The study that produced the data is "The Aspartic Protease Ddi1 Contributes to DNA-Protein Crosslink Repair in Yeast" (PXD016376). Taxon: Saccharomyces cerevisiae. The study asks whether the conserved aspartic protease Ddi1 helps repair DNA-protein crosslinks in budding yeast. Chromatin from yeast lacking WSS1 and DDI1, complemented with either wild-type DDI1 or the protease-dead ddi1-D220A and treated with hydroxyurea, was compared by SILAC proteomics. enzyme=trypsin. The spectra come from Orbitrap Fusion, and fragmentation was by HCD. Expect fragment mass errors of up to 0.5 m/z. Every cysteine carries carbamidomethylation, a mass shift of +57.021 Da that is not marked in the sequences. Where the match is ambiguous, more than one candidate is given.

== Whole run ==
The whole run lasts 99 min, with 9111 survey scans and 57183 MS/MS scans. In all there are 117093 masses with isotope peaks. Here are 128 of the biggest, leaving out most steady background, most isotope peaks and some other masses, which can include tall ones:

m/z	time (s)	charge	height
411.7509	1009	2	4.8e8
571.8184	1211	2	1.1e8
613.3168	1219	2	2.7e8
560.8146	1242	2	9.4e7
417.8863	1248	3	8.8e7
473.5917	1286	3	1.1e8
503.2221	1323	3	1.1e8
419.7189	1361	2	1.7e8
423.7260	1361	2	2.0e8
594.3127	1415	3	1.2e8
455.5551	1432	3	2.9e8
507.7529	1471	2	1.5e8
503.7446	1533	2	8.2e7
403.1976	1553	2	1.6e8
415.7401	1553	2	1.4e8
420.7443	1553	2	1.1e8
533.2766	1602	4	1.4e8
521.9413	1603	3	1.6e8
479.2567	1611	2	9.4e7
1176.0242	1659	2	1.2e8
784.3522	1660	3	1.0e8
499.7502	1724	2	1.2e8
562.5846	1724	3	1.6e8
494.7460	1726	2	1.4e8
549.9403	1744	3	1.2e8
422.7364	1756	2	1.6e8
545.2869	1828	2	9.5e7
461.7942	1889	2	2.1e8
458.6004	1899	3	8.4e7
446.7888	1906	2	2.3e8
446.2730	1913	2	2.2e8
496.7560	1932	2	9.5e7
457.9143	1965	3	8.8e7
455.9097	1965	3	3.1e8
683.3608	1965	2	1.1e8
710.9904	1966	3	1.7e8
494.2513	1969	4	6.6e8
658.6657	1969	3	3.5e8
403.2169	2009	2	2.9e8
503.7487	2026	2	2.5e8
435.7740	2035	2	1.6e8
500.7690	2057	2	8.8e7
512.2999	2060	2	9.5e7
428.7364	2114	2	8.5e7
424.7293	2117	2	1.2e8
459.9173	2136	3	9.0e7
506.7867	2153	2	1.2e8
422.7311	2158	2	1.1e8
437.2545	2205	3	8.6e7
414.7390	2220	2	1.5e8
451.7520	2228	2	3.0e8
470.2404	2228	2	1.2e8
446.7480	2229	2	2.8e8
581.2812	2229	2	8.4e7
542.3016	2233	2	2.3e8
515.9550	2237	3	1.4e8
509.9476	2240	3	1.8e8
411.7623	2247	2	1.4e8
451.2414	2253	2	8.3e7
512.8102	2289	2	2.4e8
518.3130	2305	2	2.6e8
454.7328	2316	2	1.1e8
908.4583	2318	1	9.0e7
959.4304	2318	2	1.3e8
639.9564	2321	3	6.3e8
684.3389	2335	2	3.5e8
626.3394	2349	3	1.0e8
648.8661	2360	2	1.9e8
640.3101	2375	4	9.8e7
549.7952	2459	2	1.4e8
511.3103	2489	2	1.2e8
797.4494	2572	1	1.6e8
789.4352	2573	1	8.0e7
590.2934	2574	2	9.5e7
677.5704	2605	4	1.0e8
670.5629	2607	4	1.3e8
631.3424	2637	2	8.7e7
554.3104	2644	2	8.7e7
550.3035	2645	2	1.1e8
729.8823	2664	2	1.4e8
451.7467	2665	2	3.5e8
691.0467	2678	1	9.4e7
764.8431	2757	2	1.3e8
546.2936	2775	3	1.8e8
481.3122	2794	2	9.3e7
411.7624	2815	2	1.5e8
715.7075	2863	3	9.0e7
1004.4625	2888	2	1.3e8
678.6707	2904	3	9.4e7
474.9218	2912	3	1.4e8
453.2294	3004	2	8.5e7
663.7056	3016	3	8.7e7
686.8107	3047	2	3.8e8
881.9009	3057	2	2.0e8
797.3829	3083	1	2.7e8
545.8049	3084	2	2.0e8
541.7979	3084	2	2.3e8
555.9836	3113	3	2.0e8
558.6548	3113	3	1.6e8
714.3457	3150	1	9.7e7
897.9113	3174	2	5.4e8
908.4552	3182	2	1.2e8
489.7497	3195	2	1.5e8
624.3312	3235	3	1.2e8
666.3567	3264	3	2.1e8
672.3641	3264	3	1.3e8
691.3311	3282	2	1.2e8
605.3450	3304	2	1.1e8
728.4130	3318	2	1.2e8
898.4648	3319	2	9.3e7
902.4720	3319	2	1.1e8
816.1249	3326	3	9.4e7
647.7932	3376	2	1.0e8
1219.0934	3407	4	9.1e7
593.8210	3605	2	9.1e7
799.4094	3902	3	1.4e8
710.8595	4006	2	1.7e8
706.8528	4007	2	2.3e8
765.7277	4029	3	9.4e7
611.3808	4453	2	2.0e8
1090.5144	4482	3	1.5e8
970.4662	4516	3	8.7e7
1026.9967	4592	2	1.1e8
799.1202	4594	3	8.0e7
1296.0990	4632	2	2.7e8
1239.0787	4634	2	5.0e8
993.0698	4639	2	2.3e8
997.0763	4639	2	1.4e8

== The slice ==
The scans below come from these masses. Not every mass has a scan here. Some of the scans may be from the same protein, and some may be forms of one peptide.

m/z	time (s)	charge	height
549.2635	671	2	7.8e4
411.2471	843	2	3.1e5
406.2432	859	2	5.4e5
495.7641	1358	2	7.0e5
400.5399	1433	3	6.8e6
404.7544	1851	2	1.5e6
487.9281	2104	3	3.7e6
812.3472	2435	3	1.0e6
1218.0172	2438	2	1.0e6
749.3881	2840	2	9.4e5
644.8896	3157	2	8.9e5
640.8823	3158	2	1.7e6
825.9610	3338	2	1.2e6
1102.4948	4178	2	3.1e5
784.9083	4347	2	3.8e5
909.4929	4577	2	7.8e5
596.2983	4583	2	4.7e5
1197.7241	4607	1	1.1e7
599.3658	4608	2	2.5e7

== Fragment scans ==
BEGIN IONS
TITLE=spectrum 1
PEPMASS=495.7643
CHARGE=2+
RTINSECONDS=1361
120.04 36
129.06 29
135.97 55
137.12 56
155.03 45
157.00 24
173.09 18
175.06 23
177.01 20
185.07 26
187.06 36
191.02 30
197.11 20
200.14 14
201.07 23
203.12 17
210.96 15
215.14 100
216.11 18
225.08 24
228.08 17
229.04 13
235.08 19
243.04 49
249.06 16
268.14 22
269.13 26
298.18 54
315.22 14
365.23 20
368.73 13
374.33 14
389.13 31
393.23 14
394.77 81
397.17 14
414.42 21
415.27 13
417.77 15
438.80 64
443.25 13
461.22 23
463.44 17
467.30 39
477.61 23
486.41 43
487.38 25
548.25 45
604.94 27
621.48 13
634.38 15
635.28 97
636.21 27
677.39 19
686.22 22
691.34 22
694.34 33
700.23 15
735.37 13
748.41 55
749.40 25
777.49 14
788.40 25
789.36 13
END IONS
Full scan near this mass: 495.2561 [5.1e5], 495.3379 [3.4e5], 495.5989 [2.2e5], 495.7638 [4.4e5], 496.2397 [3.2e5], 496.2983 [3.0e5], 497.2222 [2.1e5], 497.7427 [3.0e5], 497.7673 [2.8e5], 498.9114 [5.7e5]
Annotated peaks: 215.14 is a2; 635.28 is y6; 748.41 is y7; 243.04 is b2; 548.25 is y5; 486.41 is parent-18^2+; 636.21 is y6 isotope; 749.40 is y7 isotope; 225.08 is b2-18; 157.00 is y1-18; 175.06 is y1; 461.22 is y4; 374.33 is y3; 443.25 is b4
Putative IDs:
- ELLSSSAQR (0.95)

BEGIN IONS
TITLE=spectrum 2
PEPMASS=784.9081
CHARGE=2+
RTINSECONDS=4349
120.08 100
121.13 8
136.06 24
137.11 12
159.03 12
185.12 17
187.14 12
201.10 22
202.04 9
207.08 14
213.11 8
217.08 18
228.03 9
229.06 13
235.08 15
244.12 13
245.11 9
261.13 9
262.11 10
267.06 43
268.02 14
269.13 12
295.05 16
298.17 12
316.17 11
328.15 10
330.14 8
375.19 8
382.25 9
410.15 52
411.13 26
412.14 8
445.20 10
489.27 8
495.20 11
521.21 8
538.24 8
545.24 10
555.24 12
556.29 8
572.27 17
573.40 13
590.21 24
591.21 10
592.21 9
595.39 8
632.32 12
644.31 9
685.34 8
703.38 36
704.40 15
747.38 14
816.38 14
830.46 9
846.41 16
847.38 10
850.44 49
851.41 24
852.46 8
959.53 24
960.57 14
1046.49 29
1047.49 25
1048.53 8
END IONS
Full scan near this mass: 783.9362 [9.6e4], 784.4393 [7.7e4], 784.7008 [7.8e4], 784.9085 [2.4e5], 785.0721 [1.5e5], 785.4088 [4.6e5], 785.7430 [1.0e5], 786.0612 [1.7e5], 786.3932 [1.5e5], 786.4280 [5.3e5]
Annotated peaks: 410.15 is b3; 267.06 is a2; 1046.49 is y9; 136.06 is immonium Y; 959.53 is y8; 295.05 is b2; 846.41 is y7; 747.38 is y6; 960.57 is y8 isotope; 269.13 is y2; 632.32 is y5; 495.20 is a4; 545.24 is y4; 847.38 is y7 isotope; 382.25 is y3
Putative IDs:
- FFDISLVDSYLNK(+8) (0.99)

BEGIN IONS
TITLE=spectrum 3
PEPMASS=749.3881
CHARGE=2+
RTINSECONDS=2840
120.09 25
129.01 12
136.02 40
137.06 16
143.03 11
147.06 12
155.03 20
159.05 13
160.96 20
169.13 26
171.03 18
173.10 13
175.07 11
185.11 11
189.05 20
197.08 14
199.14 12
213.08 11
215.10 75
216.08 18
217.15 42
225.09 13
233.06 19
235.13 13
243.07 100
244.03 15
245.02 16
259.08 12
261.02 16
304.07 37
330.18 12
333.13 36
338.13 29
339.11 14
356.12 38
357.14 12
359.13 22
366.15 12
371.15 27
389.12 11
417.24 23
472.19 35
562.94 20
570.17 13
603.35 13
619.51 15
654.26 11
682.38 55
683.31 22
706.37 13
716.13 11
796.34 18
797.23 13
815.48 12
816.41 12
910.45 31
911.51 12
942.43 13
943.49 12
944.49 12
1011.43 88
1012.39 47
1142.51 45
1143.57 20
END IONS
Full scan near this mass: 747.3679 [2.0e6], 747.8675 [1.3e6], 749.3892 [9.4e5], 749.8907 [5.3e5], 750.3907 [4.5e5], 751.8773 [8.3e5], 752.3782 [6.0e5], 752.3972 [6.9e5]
Annotated peaks: 243.07 is b2; 1011.43 is y9; 215.10 is a2; 682.38 is y6; 1012.39 is y9 isotope; 1142.51 is y10; 356.12 is b3; 472.19 is y4; 910.45 is y8; 338.13 is b3-18; 371.15 is y3; 683.31 is y6 isotope; 155.03 is y1; 1143.57 is y10 isotope; 796.34 is y7; 225.09 is b2-18; 570.17 is b5-18; 816.41 is b7; 357.14 is b3 isotope; 911.51 is y8 isotope
Putative IDs:
- ELLMTNNPITTDK(+8) (0.99)

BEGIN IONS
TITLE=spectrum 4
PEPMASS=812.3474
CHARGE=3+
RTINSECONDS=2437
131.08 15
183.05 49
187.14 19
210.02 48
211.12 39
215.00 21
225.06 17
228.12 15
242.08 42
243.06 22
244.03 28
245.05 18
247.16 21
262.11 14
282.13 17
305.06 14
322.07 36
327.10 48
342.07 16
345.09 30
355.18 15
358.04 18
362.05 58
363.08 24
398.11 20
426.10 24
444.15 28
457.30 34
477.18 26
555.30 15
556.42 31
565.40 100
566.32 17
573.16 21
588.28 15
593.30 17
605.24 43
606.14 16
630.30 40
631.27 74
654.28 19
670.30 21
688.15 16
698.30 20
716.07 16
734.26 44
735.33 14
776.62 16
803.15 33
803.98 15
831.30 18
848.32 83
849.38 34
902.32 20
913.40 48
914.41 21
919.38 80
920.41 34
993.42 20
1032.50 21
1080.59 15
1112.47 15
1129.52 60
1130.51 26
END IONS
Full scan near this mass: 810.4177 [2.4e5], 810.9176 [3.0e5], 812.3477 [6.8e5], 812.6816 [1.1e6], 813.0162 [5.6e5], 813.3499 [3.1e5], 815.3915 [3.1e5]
Annotated peaks: 565.40 is y10^2+; 848.32 is y7; 919.38 is y8; 1129.52 is y10; 327.10 is b3-18; 734.26 is y6; 605.24 is y5; 630.30 is y11^2+; 920.41 is y8 isotope; 849.38 is y7 isotope; 345.09 is b3; 444.15 is b4; 477.18 is y4; 1130.51 is y10 isotope; 426.10 is b4-18; 573.16 is b5; 670.30 is b6-18; 1032.50 is y9; 902.32 is y8-17; 831.30 is y7-17; 688.15 is b6; 606.14 is y5 isotope; 1112.47 is y10-17; 735.33 is y6 isotope; 262.11 is y2
Putative IDs:
- ESQVEDMQDDEPLANEQNTSR (0.99)

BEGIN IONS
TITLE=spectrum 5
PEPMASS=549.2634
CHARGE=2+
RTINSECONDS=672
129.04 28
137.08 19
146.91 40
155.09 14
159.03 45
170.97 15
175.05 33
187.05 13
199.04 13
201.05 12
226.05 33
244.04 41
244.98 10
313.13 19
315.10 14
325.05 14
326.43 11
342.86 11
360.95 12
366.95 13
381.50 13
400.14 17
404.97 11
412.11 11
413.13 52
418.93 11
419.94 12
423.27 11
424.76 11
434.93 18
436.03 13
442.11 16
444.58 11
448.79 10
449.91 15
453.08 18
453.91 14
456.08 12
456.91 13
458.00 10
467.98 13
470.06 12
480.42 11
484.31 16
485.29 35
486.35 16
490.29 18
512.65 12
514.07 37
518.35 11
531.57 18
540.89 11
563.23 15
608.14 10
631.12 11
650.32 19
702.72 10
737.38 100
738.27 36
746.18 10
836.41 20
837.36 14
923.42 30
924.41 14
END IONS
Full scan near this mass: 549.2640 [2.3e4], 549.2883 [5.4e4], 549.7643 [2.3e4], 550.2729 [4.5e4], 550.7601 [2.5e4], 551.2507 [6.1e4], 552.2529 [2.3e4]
Annotated peaks: 737.38 is y7; 244.04 is b3-18; 146.91 is a2; 738.27 is y7 isotope; 175.05 is b2; 226.05 is y2; 923.42 is y9; 836.41 is y8; 650.32 is y6; 137.08 is y1-18; 313.13 is y3; 400.14 is y4; 563.23 is y5; 924.41 is y9 isotope; 155.09 is y1
Putative IDs:
- SSSVSSYSSAK(+8) (0.99)

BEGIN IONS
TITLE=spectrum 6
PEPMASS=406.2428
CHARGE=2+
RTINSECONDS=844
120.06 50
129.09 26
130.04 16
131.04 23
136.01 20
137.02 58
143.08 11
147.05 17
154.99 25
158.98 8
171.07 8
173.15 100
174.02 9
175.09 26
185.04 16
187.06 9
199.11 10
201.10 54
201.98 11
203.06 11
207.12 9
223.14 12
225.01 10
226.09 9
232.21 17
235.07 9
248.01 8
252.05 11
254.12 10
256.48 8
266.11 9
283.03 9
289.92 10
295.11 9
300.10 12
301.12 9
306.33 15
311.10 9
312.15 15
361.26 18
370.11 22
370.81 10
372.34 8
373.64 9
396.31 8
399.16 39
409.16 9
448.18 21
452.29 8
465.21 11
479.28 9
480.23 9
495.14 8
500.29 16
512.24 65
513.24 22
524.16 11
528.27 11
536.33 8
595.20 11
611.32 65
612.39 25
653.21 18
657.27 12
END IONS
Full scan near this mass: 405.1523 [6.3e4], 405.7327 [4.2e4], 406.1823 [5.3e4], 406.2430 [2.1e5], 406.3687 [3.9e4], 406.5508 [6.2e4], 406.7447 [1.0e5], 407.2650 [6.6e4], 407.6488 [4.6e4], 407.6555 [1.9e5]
Annotated peaks: 173.15 is a2; 611.32 is y5; 512.24 is y4; 201.10 is b2; 399.16 is y3; 175.09 is y1; 612.39 is y5 isotope; 513.24 is y4 isotope; 500.29 is b5; 312.15 is y2; 306.33 is y5^2+; 300.10 is b3; 295.11 is y2-17; 396.31 is b4-17
Putative IDs:
- SLVLSHR (0.99)

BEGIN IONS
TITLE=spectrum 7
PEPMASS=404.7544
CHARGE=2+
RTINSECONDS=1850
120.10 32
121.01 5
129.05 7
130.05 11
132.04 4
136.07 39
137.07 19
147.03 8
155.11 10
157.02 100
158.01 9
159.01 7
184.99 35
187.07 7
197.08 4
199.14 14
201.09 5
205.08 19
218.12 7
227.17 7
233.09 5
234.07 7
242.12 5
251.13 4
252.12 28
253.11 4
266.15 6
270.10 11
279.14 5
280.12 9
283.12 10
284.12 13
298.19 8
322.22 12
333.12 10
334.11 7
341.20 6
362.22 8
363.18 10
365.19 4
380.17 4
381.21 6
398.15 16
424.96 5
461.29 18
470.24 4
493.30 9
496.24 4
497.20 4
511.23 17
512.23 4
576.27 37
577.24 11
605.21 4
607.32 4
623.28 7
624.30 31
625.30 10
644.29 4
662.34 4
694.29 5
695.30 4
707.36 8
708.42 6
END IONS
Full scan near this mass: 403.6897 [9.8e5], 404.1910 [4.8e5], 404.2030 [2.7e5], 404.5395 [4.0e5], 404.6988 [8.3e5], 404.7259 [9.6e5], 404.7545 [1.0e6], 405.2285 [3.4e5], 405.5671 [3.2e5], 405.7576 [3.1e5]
Annotated peaks: 157.02 is a2; 184.99 is b2; 624.30 is y5; 252.12 is y2-18; 511.23 is y4; 270.10 is y2; 625.30 is y5 isotope; 155.11 is y1; 280.12 is b3-18; 298.19 is b3; 607.32 is y5-17; 365.19 is y3-18; 512.23 is y4 isotope
Putative IDs:
- AILQLDK(+8) (0.90)

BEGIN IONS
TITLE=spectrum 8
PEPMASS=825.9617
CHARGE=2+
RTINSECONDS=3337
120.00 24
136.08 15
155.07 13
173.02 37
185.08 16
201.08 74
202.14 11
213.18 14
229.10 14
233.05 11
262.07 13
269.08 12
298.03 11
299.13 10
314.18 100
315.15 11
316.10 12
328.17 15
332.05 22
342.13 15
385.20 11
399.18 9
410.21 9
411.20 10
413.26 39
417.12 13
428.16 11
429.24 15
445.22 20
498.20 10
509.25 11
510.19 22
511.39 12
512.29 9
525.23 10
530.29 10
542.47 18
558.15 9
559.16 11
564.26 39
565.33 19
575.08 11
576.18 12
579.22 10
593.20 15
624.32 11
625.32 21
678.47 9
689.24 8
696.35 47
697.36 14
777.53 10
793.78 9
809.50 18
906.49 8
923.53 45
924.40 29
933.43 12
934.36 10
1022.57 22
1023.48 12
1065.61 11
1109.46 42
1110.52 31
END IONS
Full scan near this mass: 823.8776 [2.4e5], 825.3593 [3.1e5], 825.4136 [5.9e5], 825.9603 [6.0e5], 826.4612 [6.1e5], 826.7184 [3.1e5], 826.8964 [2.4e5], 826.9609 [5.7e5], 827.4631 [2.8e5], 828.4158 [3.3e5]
Annotated peaks: 314.18 is b3; 201.08 is b2; 696.35 is y6; 923.53 is y8; 1109.46 is y10; 413.26 is b4; 173.02 is a2; 1110.52 is y10 isotope; 924.40 is y8 isotope; 1022.57 is y9; 510.19 is y4; 625.32 is y5; 809.50 is y7; 697.36 is y6 isotope; 155.07 is y1; 1023.48 is y9 isotope; 385.20 is a4; 906.49 is y8-17
Putative IDs:
- SLIVESVNLADNQLK(+8) (0.99)

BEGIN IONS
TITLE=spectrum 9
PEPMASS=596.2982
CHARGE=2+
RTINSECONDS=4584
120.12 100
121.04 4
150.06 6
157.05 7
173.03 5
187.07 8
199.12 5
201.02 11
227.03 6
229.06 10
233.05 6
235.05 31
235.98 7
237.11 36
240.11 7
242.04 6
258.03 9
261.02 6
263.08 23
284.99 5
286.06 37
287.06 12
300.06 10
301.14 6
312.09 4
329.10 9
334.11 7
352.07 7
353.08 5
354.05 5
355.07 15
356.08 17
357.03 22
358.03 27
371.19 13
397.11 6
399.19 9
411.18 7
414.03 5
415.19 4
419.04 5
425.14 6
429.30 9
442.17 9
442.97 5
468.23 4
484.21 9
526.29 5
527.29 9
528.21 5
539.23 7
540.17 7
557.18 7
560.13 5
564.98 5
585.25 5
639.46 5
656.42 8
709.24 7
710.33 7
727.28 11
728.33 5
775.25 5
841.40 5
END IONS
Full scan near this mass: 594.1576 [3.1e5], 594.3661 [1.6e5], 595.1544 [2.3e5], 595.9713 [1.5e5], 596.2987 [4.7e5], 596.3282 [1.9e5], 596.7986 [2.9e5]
Annotated peaks: 120.12 is immonium F; 286.06 is b3; 237.11 is y2; 371.19 is a4; 727.28 is b7; 527.29 is b5; 399.19 is b4; 258.03 is a3; 656.42 is b6; 352.07 is y3; 334.11 is y3-18; 709.24 is b7-18; 173.03 is b2; 775.25 is y7-18; 728.33 is b7 isotope
Putative IDs:
- GDLLQEAIDFA (0.99)

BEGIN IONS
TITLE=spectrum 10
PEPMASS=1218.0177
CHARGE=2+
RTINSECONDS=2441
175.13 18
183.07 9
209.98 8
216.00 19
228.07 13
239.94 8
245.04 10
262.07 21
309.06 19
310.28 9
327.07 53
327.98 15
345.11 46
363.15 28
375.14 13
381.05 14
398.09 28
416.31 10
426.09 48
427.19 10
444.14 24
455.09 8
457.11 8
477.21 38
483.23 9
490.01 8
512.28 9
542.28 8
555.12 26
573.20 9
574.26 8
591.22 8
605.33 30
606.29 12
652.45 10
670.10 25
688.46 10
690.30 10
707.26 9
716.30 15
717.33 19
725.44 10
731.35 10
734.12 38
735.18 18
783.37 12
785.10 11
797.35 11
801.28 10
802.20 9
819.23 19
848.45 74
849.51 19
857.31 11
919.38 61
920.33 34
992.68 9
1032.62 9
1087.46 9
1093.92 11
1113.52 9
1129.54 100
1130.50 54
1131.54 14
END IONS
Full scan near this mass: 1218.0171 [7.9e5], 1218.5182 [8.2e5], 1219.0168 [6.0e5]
Same neutral mass as scan 4, at another charge and at about the same time. Shared peaks include scan 4's b5, y2, y4, y5, y6, y7, y8 and y10.
Annotated peaks: 1129.54 is y10; 848.45 is y7; 919.38 is y8; 1130.50 is y10 isotope; 327.07 is b3-18; 426.09 is b4-18; 345.11 is b3; 734.12 is y6; 477.21 is y4; 920.33 is y8 isotope; 605.33 is y5; 363.15 is y3; 555.12 is b5-18; 444.14 is b4; 262.07 is y2; 717.33 is y6-17; 849.51 is y7 isotope; 819.23 is b7; 735.18 is y6 isotope; 175.13 is y1; 716.30 is y6-18; 606.29 is y5 isotope; 245.04 is y2-17; 801.28 is b7-18; 573.20 is b5
Putative IDs:
- ESQVEDMQDDEPLANEQNTSR (0.99)

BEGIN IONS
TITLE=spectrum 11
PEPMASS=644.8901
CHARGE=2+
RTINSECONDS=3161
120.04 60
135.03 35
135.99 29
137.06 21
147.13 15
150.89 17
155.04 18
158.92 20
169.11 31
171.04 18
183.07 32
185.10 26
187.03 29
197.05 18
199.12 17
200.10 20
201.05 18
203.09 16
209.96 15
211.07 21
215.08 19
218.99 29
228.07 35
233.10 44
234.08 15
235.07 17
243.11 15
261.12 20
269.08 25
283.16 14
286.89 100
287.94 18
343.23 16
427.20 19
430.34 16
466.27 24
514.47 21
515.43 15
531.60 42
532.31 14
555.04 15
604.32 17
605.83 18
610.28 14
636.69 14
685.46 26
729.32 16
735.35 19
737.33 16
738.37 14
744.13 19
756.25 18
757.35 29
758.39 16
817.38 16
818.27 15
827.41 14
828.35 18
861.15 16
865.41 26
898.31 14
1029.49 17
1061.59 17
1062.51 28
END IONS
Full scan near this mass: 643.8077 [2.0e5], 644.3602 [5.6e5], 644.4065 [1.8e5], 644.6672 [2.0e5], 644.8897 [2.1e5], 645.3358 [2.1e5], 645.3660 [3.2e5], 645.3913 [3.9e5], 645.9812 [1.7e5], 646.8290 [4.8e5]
Annotated peaks: 531.60 is y9^2+; 228.07 is b2; 865.41 is y7; 269.08 is y2; 211.07 is b2-17; 200.10 is a2; 155.04 is y1; 1061.59 is y9; 737.33 is y6; 209.96 is b2-18
Putative IDs:
- LNPVQLELLNK(+8) (0.45)

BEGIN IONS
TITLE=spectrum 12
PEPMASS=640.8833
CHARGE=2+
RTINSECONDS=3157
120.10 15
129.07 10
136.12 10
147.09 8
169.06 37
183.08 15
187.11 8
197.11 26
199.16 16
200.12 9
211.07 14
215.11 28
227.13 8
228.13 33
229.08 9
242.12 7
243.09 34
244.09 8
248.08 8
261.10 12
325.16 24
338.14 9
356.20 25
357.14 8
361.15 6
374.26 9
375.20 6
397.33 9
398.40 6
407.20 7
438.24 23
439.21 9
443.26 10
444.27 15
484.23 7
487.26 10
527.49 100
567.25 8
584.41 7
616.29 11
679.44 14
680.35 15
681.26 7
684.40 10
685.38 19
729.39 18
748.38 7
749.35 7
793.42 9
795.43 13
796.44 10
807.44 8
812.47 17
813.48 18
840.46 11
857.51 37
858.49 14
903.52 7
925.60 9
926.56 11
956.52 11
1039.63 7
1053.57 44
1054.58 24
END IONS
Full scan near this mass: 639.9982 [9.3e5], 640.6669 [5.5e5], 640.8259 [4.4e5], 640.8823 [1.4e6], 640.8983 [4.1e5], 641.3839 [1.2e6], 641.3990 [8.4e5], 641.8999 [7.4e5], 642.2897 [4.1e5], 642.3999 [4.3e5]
Annotated peaks: 527.49 is y9^2+; 1053.57 is y9; 857.51 is y7; 243.09 is y2-18; 228.13 is b2; 356.20 is y3-18; 325.16 is b3; 1054.58 is y9 isotope; 729.39 is y6; 211.07 is b2-17; 858.49 is y7 isotope; 261.10 is y2; 616.29 is y5; 956.52 is y8; 840.46 is y7-17; 129.07 is y1-18; 487.26 is y4; 374.26 is y3; 357.14 is y3-18 isotope; 147.09 is y1; 584.41 is y10^2+; 407.20 is b4-17
Putative IDs:
- LNPVQLELLNK (0.99)

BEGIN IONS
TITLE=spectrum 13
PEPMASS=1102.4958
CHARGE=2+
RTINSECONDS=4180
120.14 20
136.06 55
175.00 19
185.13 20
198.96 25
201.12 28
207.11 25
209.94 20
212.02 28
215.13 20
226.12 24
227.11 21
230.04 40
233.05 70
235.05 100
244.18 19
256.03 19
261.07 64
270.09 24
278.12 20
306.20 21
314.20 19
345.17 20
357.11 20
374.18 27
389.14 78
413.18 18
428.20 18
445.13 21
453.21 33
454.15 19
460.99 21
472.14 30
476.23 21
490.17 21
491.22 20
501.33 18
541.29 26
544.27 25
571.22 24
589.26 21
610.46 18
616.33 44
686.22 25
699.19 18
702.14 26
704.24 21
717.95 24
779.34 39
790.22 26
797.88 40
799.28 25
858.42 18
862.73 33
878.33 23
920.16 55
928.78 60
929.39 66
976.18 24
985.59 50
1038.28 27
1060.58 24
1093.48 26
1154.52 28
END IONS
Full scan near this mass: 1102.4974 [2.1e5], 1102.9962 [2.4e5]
Annotated peaks: 235.05 is b2; 929.39 is y14^2+; 985.59 is y15^2+; 616.33 is y4; 779.34 is y5; 453.21 is y3; 1093.48 is parent-18^2+; 207.11 is a2; 878.33 is y6; 445.13 is b4; 306.20 is y2; 120.14 is immonium F; 175.00 is y1
Putative IDs:
- YALPYQTVDDCVYYFMR (0.99)

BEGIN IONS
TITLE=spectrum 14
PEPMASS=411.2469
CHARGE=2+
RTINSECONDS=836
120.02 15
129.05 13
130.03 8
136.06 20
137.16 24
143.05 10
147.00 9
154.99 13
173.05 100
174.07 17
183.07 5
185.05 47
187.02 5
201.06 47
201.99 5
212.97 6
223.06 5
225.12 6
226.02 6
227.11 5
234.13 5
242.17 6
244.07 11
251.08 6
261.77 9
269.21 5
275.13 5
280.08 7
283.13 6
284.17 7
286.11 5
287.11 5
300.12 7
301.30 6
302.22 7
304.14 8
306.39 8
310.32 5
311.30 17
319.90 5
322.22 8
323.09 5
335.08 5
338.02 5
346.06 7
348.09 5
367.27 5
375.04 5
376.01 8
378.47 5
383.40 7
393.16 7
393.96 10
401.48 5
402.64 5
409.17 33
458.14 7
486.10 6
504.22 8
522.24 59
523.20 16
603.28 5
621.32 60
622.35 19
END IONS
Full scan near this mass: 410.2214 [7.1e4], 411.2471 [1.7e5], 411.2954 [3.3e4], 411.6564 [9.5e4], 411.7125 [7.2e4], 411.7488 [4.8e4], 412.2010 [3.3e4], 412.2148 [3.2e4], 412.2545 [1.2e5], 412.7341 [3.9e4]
Compared with scan 6, the neutral mass is about 10.01 Da heavier. Shared peaks include that scan's b2 and b3. Shifted by that mass: scan 6's y1 to 185.05, y2 to 322.22, y3 to 409.17, y4 to 522.24, y5 to 621.32.
Annotated peaks: 173.05 is a2; 621.32 is y5; 522.24 is y4; 185.05 is y1; 201.06 is b2; 409.17 is y3; 622.35 is y5 isotope; 311.30 is y5^2+; 523.20 is y4 isotope; 261.77 is y4^2+; 322.22 is y2; 304.14 is y2-18; 504.22 is y4-18; 300.12 is b3; 603.28 is y5-18; 183.07 is b2-18
Putative IDs:
- SLVLSHR(+10) (0.99)

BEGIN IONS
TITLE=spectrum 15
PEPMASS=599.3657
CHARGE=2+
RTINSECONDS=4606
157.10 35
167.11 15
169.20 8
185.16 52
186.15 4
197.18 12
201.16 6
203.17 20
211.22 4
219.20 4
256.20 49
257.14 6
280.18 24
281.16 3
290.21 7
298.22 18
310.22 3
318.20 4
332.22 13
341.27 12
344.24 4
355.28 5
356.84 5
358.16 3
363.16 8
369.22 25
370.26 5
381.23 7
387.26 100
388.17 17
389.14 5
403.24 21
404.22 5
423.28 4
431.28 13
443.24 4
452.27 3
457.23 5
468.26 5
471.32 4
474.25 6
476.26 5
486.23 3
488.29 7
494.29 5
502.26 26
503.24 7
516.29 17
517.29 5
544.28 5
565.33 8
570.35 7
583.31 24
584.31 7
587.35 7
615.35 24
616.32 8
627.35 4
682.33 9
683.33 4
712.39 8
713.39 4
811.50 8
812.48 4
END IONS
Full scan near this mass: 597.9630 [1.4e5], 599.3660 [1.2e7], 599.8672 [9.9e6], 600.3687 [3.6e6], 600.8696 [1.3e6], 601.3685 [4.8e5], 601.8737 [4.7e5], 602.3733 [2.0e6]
Annotated peaks: 387.26 is y4; 185.16 is b2; 256.20 is b3; 157.10 is a2; 369.22 is b4; 583.31 is y6; 615.35 is b6; 203.17 is y2; 516.29 is b5; 388.17 is y4 isotope; 167.11 is b2-18; 341.27 is a4; 682.33 is y7; 712.39 is b7; 616.32 is b6 isotope; 565.33 is y6-18; 584.31 is y6 isotope; 488.29 is a5; 290.21 is y3; 587.35 is a6; 517.29 is b5 isotope; 468.26 is y5-18; 370.26 is b4 isotope; 713.39 is b7 isotope; 683.33 is y7 isotope; 486.23 is y5
Putative IDs:
- ALAIFVPVPSLA (0.99)

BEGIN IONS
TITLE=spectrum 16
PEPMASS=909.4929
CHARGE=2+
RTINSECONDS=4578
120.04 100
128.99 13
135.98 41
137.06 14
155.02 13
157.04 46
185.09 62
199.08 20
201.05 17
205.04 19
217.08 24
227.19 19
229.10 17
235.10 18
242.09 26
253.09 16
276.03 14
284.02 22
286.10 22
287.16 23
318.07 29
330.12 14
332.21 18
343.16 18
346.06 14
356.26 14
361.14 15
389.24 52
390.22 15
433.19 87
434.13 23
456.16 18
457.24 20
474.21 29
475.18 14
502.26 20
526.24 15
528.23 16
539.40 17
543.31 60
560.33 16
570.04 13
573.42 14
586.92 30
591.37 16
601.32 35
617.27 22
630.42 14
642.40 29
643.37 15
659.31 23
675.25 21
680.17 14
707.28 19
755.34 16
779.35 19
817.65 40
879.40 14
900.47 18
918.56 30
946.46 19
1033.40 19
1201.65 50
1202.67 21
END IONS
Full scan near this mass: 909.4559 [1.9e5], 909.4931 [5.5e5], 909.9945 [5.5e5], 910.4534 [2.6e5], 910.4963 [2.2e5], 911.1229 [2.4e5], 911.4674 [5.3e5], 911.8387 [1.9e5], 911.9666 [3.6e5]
Annotated peaks: 120.04 is immonium F; 185.09 is b2; 543.31 is y5; 389.24 is b4; 1201.65 is y11; 157.04 is a2; 135.98 is immonium Y; 817.65 is y15^2+; 601.32 is y11^2+; 918.56 is y8; 642.40 is y6; 474.21 is a5; 242.09 is y2; 617.27 is b6; 1202.67 is y11 isotope; 502.26 is b5; 343.16 is y3; 456.16 is y4; 332.21 is b3; 755.34 is y7; 526.24 is y5-17; 643.37 is y6 isotope; 361.14 is a4; 390.22 is b4 isotope; 155.02 is y1
Putative IDs:
- ALFGLDPADYLVSLTSK(+8) (0.99)

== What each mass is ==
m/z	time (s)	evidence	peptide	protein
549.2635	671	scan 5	SSSVSSYSSAK(+8)	RSM23
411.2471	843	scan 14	SLVLSHR(+10)	RSM23
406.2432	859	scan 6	SLVLSHR	RSM23
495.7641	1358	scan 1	ELLSSSAQR	ORC1
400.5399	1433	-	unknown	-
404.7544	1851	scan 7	AILQLDK(+8)	TOP1
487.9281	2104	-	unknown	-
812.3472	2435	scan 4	ESQVEDMQDDEPLANEQNTSR	ENP1
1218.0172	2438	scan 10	ESQVEDMQDDEPLANEQNTSR	ENP1
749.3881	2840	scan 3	ELLMTNNPITTDK(+8)	MEX67
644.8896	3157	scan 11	LNPVQLELLNK(+8) (only a guess)	MEX67, if the peptide is right
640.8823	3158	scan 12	LNPVQLELLNK	MEX67
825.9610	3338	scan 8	SLIVESVNLADNQLK(+8)	MEX67
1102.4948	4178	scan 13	YALPYQTVDDCVYYFMR	ENP1
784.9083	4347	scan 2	FFDISLVDSYLNK(+8)	PET123
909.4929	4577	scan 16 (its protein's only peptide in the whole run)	ALFGLDPADYLVSLTSK(+8)	MSS4 (rests on one peptide)
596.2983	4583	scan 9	GDLLQEAIDFA	PRE10
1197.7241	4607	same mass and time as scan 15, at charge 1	ALAIFVPVPSLA	RPS7A
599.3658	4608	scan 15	ALAIFVPVPSLA	RPS7A

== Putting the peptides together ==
- Scans 3, 8 and 12: 3 peptides of mRNA export factor MEX67 (MEX67, Q99257). These scans cover residues 161-175, 218-230 and 544-554 of its 599 residues. Scan 11 may belong here too.
- Scans 4, 10 and 13: 2 peptides of Essential nuclear protein 1 (ENP1, P38333). These scans cover residues 171-191 and 380-396 of its 483 residues.
- Scans 5, 6 and 14: 2 peptides of Small ribosomal subunit protein mS29 (RSM23, Q01163). These scans cover residues 39-49 and 444-450 of its 450 residues.